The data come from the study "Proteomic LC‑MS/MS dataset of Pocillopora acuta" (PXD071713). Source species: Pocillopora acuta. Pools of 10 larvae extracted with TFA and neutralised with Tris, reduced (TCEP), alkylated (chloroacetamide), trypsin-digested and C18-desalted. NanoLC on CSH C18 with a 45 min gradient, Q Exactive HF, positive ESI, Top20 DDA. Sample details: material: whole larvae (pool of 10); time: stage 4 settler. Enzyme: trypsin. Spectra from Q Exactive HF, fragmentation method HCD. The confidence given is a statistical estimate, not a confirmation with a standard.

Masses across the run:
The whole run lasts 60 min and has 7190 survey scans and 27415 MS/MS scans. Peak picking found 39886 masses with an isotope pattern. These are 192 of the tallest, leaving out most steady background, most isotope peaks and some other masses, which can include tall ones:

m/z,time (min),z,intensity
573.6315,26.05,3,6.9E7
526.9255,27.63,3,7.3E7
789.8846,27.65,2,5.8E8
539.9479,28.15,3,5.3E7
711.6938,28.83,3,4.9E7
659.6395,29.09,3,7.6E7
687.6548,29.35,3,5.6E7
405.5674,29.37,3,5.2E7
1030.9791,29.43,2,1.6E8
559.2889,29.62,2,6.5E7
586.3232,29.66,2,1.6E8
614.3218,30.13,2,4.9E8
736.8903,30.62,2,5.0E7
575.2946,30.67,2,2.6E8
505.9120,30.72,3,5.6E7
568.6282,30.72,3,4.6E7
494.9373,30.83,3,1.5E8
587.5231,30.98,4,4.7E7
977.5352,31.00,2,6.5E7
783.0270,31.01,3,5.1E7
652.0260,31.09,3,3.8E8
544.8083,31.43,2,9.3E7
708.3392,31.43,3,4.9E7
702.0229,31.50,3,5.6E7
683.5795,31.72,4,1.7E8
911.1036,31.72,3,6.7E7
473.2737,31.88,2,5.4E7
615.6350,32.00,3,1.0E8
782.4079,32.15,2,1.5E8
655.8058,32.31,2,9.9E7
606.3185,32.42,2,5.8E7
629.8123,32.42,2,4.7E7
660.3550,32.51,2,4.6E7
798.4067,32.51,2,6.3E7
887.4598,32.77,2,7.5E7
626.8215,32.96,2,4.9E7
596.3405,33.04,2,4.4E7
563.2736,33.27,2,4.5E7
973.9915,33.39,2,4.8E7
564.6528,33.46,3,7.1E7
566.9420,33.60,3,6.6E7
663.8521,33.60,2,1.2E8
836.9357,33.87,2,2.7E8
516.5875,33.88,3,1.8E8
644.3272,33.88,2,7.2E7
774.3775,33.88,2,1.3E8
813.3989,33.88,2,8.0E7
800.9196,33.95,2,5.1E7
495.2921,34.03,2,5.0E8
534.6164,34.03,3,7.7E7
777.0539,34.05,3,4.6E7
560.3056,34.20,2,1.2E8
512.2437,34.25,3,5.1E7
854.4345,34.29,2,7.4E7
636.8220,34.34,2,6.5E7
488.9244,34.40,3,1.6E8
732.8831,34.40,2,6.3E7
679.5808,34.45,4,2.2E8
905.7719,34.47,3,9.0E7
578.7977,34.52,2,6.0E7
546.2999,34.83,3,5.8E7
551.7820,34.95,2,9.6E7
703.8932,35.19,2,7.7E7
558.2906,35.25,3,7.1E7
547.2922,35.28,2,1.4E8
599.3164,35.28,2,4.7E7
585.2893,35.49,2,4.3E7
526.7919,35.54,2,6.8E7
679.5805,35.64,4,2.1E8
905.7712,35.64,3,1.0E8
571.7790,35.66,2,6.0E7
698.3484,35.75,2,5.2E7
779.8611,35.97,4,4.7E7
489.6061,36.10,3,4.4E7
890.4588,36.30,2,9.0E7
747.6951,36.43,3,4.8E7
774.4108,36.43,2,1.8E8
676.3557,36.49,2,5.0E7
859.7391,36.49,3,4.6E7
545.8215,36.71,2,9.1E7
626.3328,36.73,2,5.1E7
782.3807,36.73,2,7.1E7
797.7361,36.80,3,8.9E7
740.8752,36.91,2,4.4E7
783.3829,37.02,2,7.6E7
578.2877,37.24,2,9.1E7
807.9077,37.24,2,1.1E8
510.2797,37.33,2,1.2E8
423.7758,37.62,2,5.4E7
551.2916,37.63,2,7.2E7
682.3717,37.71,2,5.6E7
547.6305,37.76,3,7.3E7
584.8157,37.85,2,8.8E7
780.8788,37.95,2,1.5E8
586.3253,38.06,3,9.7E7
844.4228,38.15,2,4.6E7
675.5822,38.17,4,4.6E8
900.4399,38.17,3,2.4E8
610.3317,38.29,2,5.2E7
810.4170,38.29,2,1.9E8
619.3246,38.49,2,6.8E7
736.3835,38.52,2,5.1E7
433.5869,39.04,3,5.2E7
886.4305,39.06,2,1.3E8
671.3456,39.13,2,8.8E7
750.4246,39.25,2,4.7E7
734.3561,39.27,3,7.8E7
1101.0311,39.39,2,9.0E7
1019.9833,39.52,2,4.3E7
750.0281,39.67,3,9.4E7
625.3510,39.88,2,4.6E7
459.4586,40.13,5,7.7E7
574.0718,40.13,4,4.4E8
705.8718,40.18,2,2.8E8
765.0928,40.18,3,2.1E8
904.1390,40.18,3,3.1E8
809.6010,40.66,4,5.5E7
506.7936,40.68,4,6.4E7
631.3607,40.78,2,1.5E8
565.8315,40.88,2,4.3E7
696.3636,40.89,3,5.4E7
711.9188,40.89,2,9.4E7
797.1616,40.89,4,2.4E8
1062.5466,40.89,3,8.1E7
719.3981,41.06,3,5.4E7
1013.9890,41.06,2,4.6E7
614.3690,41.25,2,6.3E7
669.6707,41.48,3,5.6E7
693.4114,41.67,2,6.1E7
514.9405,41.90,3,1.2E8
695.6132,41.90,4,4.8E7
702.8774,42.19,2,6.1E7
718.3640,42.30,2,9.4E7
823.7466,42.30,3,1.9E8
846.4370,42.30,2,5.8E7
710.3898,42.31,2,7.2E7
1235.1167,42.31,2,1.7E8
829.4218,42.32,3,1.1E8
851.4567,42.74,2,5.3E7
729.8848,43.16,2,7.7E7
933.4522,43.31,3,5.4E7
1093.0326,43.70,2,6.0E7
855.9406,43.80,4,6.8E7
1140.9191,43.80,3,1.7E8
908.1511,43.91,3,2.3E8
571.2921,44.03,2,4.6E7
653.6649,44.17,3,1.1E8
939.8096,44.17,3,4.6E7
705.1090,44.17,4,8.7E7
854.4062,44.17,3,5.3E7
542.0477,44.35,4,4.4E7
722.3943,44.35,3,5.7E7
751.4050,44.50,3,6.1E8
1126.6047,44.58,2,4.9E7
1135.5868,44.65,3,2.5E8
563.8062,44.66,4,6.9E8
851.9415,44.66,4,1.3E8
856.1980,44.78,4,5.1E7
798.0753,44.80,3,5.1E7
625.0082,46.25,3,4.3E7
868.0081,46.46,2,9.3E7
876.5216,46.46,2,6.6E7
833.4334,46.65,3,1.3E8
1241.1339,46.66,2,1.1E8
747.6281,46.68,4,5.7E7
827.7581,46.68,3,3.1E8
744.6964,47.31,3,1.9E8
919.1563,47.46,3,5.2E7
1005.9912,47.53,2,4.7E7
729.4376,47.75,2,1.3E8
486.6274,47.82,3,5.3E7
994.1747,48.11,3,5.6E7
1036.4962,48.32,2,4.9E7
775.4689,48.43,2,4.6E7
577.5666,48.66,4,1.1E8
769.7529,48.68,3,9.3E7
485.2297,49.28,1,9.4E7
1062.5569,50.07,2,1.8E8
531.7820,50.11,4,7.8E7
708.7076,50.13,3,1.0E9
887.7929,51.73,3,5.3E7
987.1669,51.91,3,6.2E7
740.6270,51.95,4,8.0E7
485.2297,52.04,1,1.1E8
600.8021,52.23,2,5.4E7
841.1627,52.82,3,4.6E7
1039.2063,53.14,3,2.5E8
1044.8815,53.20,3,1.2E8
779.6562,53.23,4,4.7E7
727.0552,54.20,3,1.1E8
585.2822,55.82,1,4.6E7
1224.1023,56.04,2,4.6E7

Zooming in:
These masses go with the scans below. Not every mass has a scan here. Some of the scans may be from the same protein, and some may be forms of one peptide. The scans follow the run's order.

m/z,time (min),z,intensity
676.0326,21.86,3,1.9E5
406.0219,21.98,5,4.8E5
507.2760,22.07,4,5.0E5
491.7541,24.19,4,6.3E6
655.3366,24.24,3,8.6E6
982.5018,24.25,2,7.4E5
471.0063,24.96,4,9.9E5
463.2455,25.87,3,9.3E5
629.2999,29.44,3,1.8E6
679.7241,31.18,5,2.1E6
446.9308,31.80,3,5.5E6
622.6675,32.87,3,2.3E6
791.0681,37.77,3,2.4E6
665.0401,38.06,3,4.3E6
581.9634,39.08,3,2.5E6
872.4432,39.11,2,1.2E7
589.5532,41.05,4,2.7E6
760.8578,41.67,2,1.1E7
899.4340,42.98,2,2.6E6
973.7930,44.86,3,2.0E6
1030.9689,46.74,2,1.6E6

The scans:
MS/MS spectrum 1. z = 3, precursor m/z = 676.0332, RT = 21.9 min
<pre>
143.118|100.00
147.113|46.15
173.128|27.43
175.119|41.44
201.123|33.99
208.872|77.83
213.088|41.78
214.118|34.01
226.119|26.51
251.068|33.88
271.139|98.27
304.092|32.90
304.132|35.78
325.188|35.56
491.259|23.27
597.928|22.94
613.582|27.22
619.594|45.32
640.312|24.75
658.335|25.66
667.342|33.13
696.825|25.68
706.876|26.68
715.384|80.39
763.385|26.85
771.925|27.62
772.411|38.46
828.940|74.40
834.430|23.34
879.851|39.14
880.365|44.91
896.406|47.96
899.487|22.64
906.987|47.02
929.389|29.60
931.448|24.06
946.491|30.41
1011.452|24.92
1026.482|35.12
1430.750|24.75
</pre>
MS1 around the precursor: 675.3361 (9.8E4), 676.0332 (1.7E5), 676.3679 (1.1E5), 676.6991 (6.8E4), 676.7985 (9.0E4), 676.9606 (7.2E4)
Candidates:
  VNGVNISTATHHEAVHVLK	90%
Fragment ions: 147.11 = y1, 214.12 = b2, 271.14 = b3, 667.34 = b7-NH3, 706.88 = y13-NH3(2+), 715.38 = y13(2+), 771.93 = y14(2+), 828.94 = y15(2+), 834.43 = b16(2+), 906.99 = y17(2+)

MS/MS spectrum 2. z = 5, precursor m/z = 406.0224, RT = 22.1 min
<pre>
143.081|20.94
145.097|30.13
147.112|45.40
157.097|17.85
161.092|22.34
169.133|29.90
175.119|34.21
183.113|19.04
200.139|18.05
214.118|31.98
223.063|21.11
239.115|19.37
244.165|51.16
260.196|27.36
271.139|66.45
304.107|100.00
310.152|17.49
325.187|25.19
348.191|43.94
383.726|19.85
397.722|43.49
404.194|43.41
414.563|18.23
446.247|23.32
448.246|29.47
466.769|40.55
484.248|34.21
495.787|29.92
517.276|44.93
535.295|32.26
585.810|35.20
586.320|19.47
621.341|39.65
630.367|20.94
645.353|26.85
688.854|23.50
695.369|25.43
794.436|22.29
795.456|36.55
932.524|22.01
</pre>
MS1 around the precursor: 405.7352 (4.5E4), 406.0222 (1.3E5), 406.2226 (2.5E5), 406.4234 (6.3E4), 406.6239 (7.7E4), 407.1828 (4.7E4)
The same neutral mass as scan 1, in a different charge state and at about the same time. The peaks in common include scan 1's b2, b3 and y1.
Candidates:
  VNGVNISTATHHEAVHVLK	99%
Fragment ions: 147.11 = y1, 214.12 = b2, 260.20 = y2, 271.14 = b3, 310.15 = int ATH, 414.56 = y11(3+), 448.25 = y12(3+), 466.77 = y8(2+), 484.25 = b5, 535.30 = y9(2+), 621.34 = y11(2+), 932.52 = y8

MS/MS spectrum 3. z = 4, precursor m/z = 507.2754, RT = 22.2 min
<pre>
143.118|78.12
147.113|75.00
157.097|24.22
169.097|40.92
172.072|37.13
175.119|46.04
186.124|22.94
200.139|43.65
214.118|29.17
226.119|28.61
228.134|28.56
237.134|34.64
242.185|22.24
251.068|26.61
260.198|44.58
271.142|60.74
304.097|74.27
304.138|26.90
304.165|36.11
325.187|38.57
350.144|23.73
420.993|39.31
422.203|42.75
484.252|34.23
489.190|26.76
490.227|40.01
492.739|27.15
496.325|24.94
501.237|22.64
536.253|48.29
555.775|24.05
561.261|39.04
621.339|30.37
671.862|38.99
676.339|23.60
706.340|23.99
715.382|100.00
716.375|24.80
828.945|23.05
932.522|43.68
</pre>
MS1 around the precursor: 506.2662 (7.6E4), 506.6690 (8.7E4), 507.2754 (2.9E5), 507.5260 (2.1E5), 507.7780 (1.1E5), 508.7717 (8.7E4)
Same neutral mass as scan 2, at another charge and at about the same time. Recurring here: that scan's b2, b3, b5, y1, y2, y8 and y11(2+).
Candidates:
  VNGVNISTATHHEAVHVLK	99%
Fragment ions: 147.11 = y1, 186.12 = a2, 214.12 = b2, 242.19 = y2-H2O, 260.20 = y2, 271.14 = b3, 484.25 = b5, 496.33 = y4, 621.34 = y11(2+), 671.86 = y12(2+), 715.38 = y13(2+), 828.95 = y15(2+), 932.52 = y8

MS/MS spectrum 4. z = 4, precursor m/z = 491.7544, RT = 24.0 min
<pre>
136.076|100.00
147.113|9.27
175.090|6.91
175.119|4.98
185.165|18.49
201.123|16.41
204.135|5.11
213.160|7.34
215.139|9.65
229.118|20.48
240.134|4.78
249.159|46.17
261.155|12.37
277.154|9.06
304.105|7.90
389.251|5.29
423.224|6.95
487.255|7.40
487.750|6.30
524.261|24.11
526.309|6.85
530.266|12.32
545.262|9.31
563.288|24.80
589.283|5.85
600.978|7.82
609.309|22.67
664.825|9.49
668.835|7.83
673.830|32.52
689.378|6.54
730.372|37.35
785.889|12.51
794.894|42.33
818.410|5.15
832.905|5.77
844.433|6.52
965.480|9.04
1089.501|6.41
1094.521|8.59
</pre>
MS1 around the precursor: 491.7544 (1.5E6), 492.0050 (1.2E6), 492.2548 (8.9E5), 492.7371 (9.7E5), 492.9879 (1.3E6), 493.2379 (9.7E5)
Candidates:
  YLVEIEKDEEREAVGGK	99%
Fragment ions: 136.08 = imm Y, 147.11 = y1, 185.17 = int LV-CO, 201.12 = int VE-CO, 204.14 = y2, 213.16 = int LV, 229.12 = int VE, 249.16 = a2, 261.16 = y3, 277.15 = b2, 423.22 = y8(2+), 487.26 = y13(3+), 487.75 = y9(2+), 530.27 = y14(3+), 545.26 = y10(2+), 563.29 = y15(3+), 600.98 = y16(3+), 609.31 = y11(2+), 664.83 = y12-H2O(2+), 673.83 = y12(2+), 730.37 = y13(2+), 785.89 = y14-H2O(2+), 794.89 = y14(2+), 844.43 = y15(2+)
Probable co-eluting peptide: MATNDVNKEFEYHTIR (4+), giving 175.12 = y1, 389.25 = y3, 526.31 = y4, 818.41 = y6, 965.48 = y7, 1094.52 = y8

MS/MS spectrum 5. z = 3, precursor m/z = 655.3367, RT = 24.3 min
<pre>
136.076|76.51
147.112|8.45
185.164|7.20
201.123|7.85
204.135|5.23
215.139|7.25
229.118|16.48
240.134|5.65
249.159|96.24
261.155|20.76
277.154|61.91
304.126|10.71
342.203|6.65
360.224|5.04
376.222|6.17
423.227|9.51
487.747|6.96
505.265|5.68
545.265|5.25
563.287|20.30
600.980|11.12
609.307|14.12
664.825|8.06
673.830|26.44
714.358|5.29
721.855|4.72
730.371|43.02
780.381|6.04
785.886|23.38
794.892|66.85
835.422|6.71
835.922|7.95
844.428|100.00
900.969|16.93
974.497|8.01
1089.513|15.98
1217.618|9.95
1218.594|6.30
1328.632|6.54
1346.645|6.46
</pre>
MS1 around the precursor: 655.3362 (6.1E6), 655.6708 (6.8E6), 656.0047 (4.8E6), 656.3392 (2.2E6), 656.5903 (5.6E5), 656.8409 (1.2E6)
The same neutral mass as scan 4, at another charge and at about the same time. Recurring here: that scan's y10(2+), y11(2+), y12(2+), y13(2+), y14(2+), y15(2+), y15(3+) and y16(3+).
Candidates:
  YLVEIEKDEEREAVGGK	99%
Fragment ions: 136.08 = imm Y, 147.11 = y1, 201.12 = int VE-CO, 204.14 = y2, 229.12 = int VE, 249.16 = a2, 261.16 = y3, 277.15 = b2, 342.20 = int LVE, 360.22 = y4, 376.22 = b3, 423.23 = y8(2+), 487.75 = y9(2+), 505.27 = b4, 545.27 = y10(2+), 563.29 = y15(3+), 600.98 = y16(3+), 609.31 = y11(2+), 664.83 = y12-H2O(2+), 673.83 = y12(2+), 721.86 = y13-NH3(2+), 730.37 = y13(2+), 785.89 = y14-H2O(2+), 794.89 = y14(2+), 835.42 = y15-H2O(2+), 835.92 = y15-H2O(2+) isotope, 844.43 = y15(2+), 900.97 = y16(2+), 974.50 = y9, 1089.51 = y10, 1217.62 = y11, 1328.63 = y12-H2O, 1346.65 = y12

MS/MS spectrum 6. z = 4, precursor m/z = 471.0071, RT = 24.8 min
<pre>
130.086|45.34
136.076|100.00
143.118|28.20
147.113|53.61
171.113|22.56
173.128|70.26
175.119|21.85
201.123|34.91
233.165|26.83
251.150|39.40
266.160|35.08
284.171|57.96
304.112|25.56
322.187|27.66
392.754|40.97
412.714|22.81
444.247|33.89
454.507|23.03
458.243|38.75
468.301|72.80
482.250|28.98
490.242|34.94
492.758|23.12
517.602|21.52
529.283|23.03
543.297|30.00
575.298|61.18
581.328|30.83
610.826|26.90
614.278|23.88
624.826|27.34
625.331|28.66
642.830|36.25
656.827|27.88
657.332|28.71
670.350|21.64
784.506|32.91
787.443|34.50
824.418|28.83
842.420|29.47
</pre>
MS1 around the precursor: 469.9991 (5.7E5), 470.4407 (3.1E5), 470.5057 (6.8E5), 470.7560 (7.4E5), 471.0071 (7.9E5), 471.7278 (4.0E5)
Candidates:
  M(+15.99)ERPAQLHLGYVALHK with an M+2 precursor	85%
  MERP(+15.99)AQLHLGYVALHK with an M+2 precursor	10%
Fragment ions (best match): 130.09 = y1-NH3, 136.08 = imm Y, 143.12 = int LG-CO, 147.11 = y1, 171.11 = int LG, 251.15 = int LH, 266.16 = y2-H2O, 284.17 = y2, 322.19 = int ALH, 412.71 = b7-H2O(2+), 454.51 = parent-CH4SO(4+), 468.30 = y4, 490.24 = b8(2+), 575.30 = b10(2+), 656.83 = b11(2+), 657.33 = b11(2+) isotope, 787.44 = y7, 824.42 = b7-H2O, 842.42 = b7

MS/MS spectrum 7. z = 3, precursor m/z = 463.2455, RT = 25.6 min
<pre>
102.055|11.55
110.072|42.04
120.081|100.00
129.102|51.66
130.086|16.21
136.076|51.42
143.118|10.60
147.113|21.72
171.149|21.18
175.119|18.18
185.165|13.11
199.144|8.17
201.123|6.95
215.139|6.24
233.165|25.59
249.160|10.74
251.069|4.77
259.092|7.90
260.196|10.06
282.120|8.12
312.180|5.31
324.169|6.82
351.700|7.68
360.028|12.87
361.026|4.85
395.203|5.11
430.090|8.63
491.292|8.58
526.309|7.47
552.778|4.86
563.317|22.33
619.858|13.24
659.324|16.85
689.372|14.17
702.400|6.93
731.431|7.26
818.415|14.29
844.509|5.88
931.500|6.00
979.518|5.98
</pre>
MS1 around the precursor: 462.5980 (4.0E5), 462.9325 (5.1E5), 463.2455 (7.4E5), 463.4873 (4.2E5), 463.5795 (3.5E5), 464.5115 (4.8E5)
Candidates:
  VVEEIEYTIHR	99%
Fragment ions: 102.06 = imm E, 110.07 = imm H, 136.08 = imm Y, 171.15 = a2, 175.12 = y1, 199.14 = b2, 312.18 = y2, 526.31 = y4, 689.37 = y5, 818.42 = y6, 931.50 = y7

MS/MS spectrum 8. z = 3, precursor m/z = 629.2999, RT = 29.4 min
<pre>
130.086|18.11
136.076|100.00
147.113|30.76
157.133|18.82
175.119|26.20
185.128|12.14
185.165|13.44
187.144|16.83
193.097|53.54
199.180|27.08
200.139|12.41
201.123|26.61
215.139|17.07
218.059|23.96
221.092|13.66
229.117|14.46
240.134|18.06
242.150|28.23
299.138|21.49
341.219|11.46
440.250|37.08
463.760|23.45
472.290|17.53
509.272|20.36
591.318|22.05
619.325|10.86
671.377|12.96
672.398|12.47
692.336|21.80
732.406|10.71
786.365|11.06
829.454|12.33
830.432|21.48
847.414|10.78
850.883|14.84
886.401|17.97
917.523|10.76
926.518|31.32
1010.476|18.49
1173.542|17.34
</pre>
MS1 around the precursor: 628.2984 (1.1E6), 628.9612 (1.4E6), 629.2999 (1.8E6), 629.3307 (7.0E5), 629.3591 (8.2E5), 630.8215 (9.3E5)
Candidates:
  IAEQAERYEDMVTAMK with an M+1 precursor	85%
Fragment ions: 130.09 = y1-NH3, 136.08 = imm Y, 147.11 = y1, 157.13 = a2, 185.13 = b2, 786.37 = y13(2+), 850.88 = y14(2+), 886.40 = y15(2+)

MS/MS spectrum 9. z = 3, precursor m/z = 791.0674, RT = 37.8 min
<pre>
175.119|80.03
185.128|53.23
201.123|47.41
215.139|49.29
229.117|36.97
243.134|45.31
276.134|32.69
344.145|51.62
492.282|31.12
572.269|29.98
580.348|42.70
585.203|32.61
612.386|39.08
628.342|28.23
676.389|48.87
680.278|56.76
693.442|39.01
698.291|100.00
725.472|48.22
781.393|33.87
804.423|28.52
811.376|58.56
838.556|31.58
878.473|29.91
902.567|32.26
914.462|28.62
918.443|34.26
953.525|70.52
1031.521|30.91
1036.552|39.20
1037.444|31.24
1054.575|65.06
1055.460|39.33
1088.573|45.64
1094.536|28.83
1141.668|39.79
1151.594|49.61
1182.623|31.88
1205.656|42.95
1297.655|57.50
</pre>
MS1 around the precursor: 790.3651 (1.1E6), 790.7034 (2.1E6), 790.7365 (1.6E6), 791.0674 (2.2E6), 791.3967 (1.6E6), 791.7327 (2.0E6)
Candidates:
  LDDAKEDSYKDSTLIM(+15.99)QLLR with an M+1 precursor	90%
Fragment ions: 175.12 = y1, 201.12 = a2, 229.12 = b2, 344.15 = b3, 612.39 = y5-CH4SO, 725.47 = y6-CH4SO, 838.56 = y7-CH4SO, 914.46 = y15(2+), 1037.44 = b9, 1205.66 = y10

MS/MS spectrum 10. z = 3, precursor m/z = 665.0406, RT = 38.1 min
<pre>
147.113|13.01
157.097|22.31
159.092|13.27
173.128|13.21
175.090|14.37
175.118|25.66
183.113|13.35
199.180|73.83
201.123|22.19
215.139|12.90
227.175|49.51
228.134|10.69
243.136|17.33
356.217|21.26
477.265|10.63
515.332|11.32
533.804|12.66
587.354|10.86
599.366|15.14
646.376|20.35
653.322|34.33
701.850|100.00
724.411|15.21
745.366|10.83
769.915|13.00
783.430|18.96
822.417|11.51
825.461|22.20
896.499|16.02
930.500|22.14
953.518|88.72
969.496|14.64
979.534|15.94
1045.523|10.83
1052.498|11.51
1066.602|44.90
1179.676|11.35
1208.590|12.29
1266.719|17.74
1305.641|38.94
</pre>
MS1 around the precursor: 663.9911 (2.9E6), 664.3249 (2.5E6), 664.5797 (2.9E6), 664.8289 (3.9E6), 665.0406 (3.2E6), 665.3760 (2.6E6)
Candidates:
  LLEVNGTSLLGATHLEAVR	99%
Fragment ions: 173.13 = int SL-CO, 175.12 = y1, 183.11 = int SL-H2O, 199.18 = a2, 201.12 = int SL, 215.14 = int LE-CO, 227.18 = b2, 243.14 = int LE, 356.22 = b3, 477.27 = y9(2+), 533.80 = y10(2+), 587.35 = y5, 724.41 = y6, 769.92 = y15(2+), 825.46 = y7, 896.50 = y8, 953.52 = y9, 1066.60 = y10, 1179.68 = y11, 1266.72 = y12

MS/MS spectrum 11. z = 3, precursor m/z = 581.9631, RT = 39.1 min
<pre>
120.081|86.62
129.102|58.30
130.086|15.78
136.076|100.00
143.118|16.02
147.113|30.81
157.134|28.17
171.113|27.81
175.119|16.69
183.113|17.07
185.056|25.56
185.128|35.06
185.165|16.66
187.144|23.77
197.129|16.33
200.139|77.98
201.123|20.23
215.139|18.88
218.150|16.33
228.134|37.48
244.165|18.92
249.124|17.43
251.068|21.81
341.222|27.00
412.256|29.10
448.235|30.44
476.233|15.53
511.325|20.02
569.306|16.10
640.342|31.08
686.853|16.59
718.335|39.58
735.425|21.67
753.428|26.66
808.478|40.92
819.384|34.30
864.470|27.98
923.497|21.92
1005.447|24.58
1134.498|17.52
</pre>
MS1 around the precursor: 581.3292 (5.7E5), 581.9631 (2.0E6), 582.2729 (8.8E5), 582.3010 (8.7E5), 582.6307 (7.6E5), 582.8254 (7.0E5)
Candidates:
  NLLAVVEDATNQEEAK	99%
Fragment ions: 129.10 = y1-H2O, 130.09 = y1-NH3, 147.11 = y1, 200.14 = a2, 201.12 = y2-NH3, 218.15 = y2, 228.13 = b2, 341.22 = b3, 412.26 = b4, 476.23 = y4, 511.33 = b5, 718.34 = y6, 819.38 = y7, 1005.45 = y9, 1134.50 = y10

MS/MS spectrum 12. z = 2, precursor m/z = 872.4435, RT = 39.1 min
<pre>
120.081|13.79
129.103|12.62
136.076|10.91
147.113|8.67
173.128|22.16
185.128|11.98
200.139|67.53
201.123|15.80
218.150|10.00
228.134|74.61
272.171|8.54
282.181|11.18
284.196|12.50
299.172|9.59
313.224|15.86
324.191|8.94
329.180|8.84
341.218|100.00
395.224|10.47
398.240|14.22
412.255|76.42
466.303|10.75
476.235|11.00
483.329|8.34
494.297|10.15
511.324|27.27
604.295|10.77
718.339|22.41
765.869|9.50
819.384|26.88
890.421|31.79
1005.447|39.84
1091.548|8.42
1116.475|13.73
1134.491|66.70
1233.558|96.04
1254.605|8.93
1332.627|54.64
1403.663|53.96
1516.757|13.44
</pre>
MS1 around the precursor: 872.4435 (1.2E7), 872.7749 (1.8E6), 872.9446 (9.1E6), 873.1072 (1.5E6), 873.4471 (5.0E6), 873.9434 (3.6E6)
The same neutral mass as scan 11, at another charge and at about the same time. Recurring here: scan 11's b5, y1, y2, y4, y6, y7, y9 and y10.
Candidates:
  NLLAVVEDATNQEEAK	99%
Fragment ions: 129.10 = y1-H2O, 147.11 = y1, 185.13 = int LA, 200.14 = a2, 201.12 = y2-NH3, 218.15 = y2, 228.13 = b2, 284.20 = int LAV, 313.22 = a3, 324.19 = b3-NH3, 329.18 = y3-H2O, 341.22 = b3, 395.22 = b4-NH3, 412.26 = b4, 476.24 = y4, 483.33 = a5, 494.30 = b5-NH3, 511.32 = b5, 604.30 = y5, 718.34 = y6, 819.38 = y7, 890.42 = y8, 1005.45 = y9, 1116.48 = y10-H2O, 1134.49 = y10, 1233.56 = y11, 1332.63 = y12, 1403.66 = y13, 1516.76 = y14

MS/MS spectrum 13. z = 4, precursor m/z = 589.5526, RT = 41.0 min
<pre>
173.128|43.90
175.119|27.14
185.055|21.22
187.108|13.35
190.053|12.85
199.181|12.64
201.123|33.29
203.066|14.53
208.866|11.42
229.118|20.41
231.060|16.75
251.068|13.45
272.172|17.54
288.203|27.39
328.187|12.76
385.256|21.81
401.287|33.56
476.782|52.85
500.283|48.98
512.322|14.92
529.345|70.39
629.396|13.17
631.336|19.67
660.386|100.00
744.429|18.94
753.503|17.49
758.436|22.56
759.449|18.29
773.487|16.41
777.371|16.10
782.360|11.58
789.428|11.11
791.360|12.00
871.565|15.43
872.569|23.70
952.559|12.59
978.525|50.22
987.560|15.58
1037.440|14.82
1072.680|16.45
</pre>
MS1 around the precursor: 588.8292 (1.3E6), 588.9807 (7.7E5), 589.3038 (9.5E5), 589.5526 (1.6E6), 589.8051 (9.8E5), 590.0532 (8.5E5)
Candidates:
  LDDAKEDSYKDSTLIMQLLR with an M+1 precursor	90%
Fragment ions: 175.12 = y1, 201.12 = a2, 229.12 = b2, 288.20 = y2, 401.29 = y3, 512.32 = y4-NH3, 529.35 = y4, 660.39 = y5, 782.36 = b14-H2O(2+), 791.36 = b14(2+), 1037.44 = b9

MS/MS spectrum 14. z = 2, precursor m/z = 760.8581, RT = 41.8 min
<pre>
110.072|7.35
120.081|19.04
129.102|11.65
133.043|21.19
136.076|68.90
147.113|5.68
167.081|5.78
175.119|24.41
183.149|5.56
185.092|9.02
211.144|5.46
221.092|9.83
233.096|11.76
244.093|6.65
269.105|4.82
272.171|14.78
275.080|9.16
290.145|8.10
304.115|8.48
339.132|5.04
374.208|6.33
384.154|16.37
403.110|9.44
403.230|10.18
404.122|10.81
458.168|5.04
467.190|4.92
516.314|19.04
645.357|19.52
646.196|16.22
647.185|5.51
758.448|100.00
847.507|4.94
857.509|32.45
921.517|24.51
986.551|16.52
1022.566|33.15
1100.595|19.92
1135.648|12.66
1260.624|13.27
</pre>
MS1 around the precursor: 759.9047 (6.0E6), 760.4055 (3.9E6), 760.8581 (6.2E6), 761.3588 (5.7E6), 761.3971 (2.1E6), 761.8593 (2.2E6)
Candidates:
  EMC(+57.02)NEVLELIDR	99%
Fragment ions: 133.04 = imm C(cam), 175.12 = y1, 233.10 = a2, 244.09 = int NE, 275.08 = int C(+57.02)N, 290.15 = y2, 403.11 = b3-H2O, 403.23 = y3, 404.12 = int C(+57.02)NE, 516.31 = y4, 645.36 = y5, 646.20 = b5-H2O, 647.19 = b5-NH3, 857.51 = y7, 986.55 = y8, 1100.60 = y9, 1260.62 = y10
Probable co-eluting peptide: YGYLTYPYLIPR (2+), giving 221.09 = b2, 272.17 = y2, 384.15 = b3, 921.52 = y7, 1022.57 = y8, 1135.65 = y9

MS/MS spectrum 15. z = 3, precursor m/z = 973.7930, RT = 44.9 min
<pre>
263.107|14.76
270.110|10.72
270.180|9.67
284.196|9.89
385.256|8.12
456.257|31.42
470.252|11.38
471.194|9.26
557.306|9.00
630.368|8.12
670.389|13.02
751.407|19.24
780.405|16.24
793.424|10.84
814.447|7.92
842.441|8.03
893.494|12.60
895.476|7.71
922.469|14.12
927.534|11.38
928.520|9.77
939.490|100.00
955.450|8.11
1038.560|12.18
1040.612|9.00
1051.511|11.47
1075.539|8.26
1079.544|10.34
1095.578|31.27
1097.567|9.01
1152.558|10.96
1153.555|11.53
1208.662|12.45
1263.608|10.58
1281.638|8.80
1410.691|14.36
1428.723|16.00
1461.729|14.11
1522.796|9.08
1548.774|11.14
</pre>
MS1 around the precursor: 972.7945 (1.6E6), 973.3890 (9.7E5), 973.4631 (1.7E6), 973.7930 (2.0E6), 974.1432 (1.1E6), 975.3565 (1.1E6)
Candidates:
  GVLAC(+57.02)LDGYM(+15.99)N(+0.98)IALEQTEEYANGQLK with an M+2 precursor	40%
  GVLAC(+57.02)LDGYM(+15.99)NIALEQTEEYANGQLK with an M+3 precursor	10%
  GVLAC(+57.02)LDGYM(+15.99)NIALEQ(+0.98)TEEYANGQLK with an M+2 precursor	5%
Fragment ions (best match): 270.18 = b3, 793.42 = y7, 922.47 = y8, 1051.51 = y9, 1152.56 = y10, 1153.56 = y10 isotope

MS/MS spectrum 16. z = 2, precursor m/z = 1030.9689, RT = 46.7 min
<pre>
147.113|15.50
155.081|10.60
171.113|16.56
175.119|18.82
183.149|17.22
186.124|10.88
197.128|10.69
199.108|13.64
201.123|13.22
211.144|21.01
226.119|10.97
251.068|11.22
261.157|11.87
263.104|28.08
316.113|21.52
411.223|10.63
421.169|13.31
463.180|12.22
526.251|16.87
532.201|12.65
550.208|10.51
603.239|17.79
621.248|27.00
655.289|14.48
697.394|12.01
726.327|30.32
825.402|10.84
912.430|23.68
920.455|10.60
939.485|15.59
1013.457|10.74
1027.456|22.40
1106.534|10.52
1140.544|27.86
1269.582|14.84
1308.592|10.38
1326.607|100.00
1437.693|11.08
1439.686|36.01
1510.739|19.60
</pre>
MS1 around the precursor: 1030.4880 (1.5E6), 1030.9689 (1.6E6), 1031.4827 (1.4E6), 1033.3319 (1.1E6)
Candidates:
  SAFDEAIGELDSVAEDTYK with an M+1 precursor	99%
Fragment ions: 147.11 = y1, 171.11 = int IG, 263.10 = int FD, 316.11 = int DEA, 411.22 = y3, 421.17 = b4, 463.18 = int AFDE, 526.25 = y4, 532.20 = b5-H2O, 550.21 = b5, 603.24 = b6-H2O, 621.25 = b6, 655.29 = y5, 726.33 = y6, 825.40 = y7, 912.43 = y8, 1027.46 = y9, 1140.54 = y10, 1269.58 = y11, 1308.59 = y12-H2O, 1326.61 = y12, 1439.69 = y13, 1510.74 = y14

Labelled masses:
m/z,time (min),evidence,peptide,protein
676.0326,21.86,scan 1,VNGVNISTATHHEAVHVLK,PDZ domain-containing protein (A0A3M6TUB0)
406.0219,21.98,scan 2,VNGVNISTATHHEAVHVLK,PDZ domain-containing protein (A0A3M6TUB0)
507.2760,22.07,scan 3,VNGVNISTATHHEAVHVLK,PDZ domain-containing protein (A0A3M6TUB0)
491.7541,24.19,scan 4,YLVEIEKDEEREAVGGK,14-3-3 domain-containing protein (A0A3M6TLH9)
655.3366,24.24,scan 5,YLVEIEKDEEREAVGGK,14-3-3 domain-containing protein (A0A3M6TLH9)
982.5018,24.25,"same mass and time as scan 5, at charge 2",YLVEIEKDEEREAVGGK,14-3-3 domain-containing protein (A0A3M6TLH9)
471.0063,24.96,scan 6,M(+15.99)ERPAQLHLGYVALHK with an M+2 precursor (site uncertain),a variant or close relative of E1 ubiquitin-activating enzyme (A0A3M6UQS3)
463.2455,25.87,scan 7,VVEEIEYTIHR,PDZ domain-containing protein (A0A3M6TUB0)
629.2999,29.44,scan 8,IAEQAERYEDMVTAMK with an M+1 precursor,14-3-3 domain-containing protein (A0A3M6TLH9)
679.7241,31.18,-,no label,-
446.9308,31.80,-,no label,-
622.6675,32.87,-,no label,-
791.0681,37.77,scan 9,LDDAKEDSYKDSTLIM(+15.99)QLLR with an M+1 precursor,14-3-3 domain-containing protein (A0A3M6TLH9)
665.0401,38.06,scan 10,LLEVNGTSLLGATHLEAVR,PDZ domain-containing protein (A0A3M6TUB0)
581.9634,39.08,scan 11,NLLAVVEDATNQEEAK,14-3-3 domain-containing protein (A0A3M6TLH9)
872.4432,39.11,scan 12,NLLAVVEDATNQEEAK,14-3-3 domain-containing protein (A0A3M6TLH9)
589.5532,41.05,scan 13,LDDAKEDSYKDSTLIMQLLR with an M+1 precursor,14-3-3 domain-containing protein (A0A3M6TLH9)
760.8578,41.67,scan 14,EMC(+57.02)NEVLELIDR,14-3-3 domain-containing protein (A0A3M6TLH9)
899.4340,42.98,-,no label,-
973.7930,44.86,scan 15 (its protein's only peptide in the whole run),GVLAC(+57.02)LDGYM(+15.99)N(+0.98)IALEQTEEYANGQLK with an M+2 precursor (only a guess),"U6 snRNA-associated Sm-like protein LSm6 (A0A3M6UMR3), if the peptide is right (rests on one peptide)"
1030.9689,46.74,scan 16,SAFDEAIGELDSVAEDTYK with an M+1 precursor,14-3-3 domain-containing protein (A0A3M6TLH9)

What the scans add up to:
- Scans 1, 2, 3, 7 and 10: 3 peptides of PDZ domain-containing protein (pdam_00022767, A0A3M6TUB0, Pocillopora damicornis). These scans cover residues 697-707, 758-776 and 1181-1199 of its 1437 residues.
- Scans 4, 5, 8, 9, 11, 12, 13, 14 and 16: 6 peptides of 14-3-3 domain-containing protein (pdam_00009842, A0A3M6TLH9, Pocillopora damicornis). These scans cover residues 105-120, 210-229, 269-284, 355-366, 397-413 and 463-481 of its 507 residues.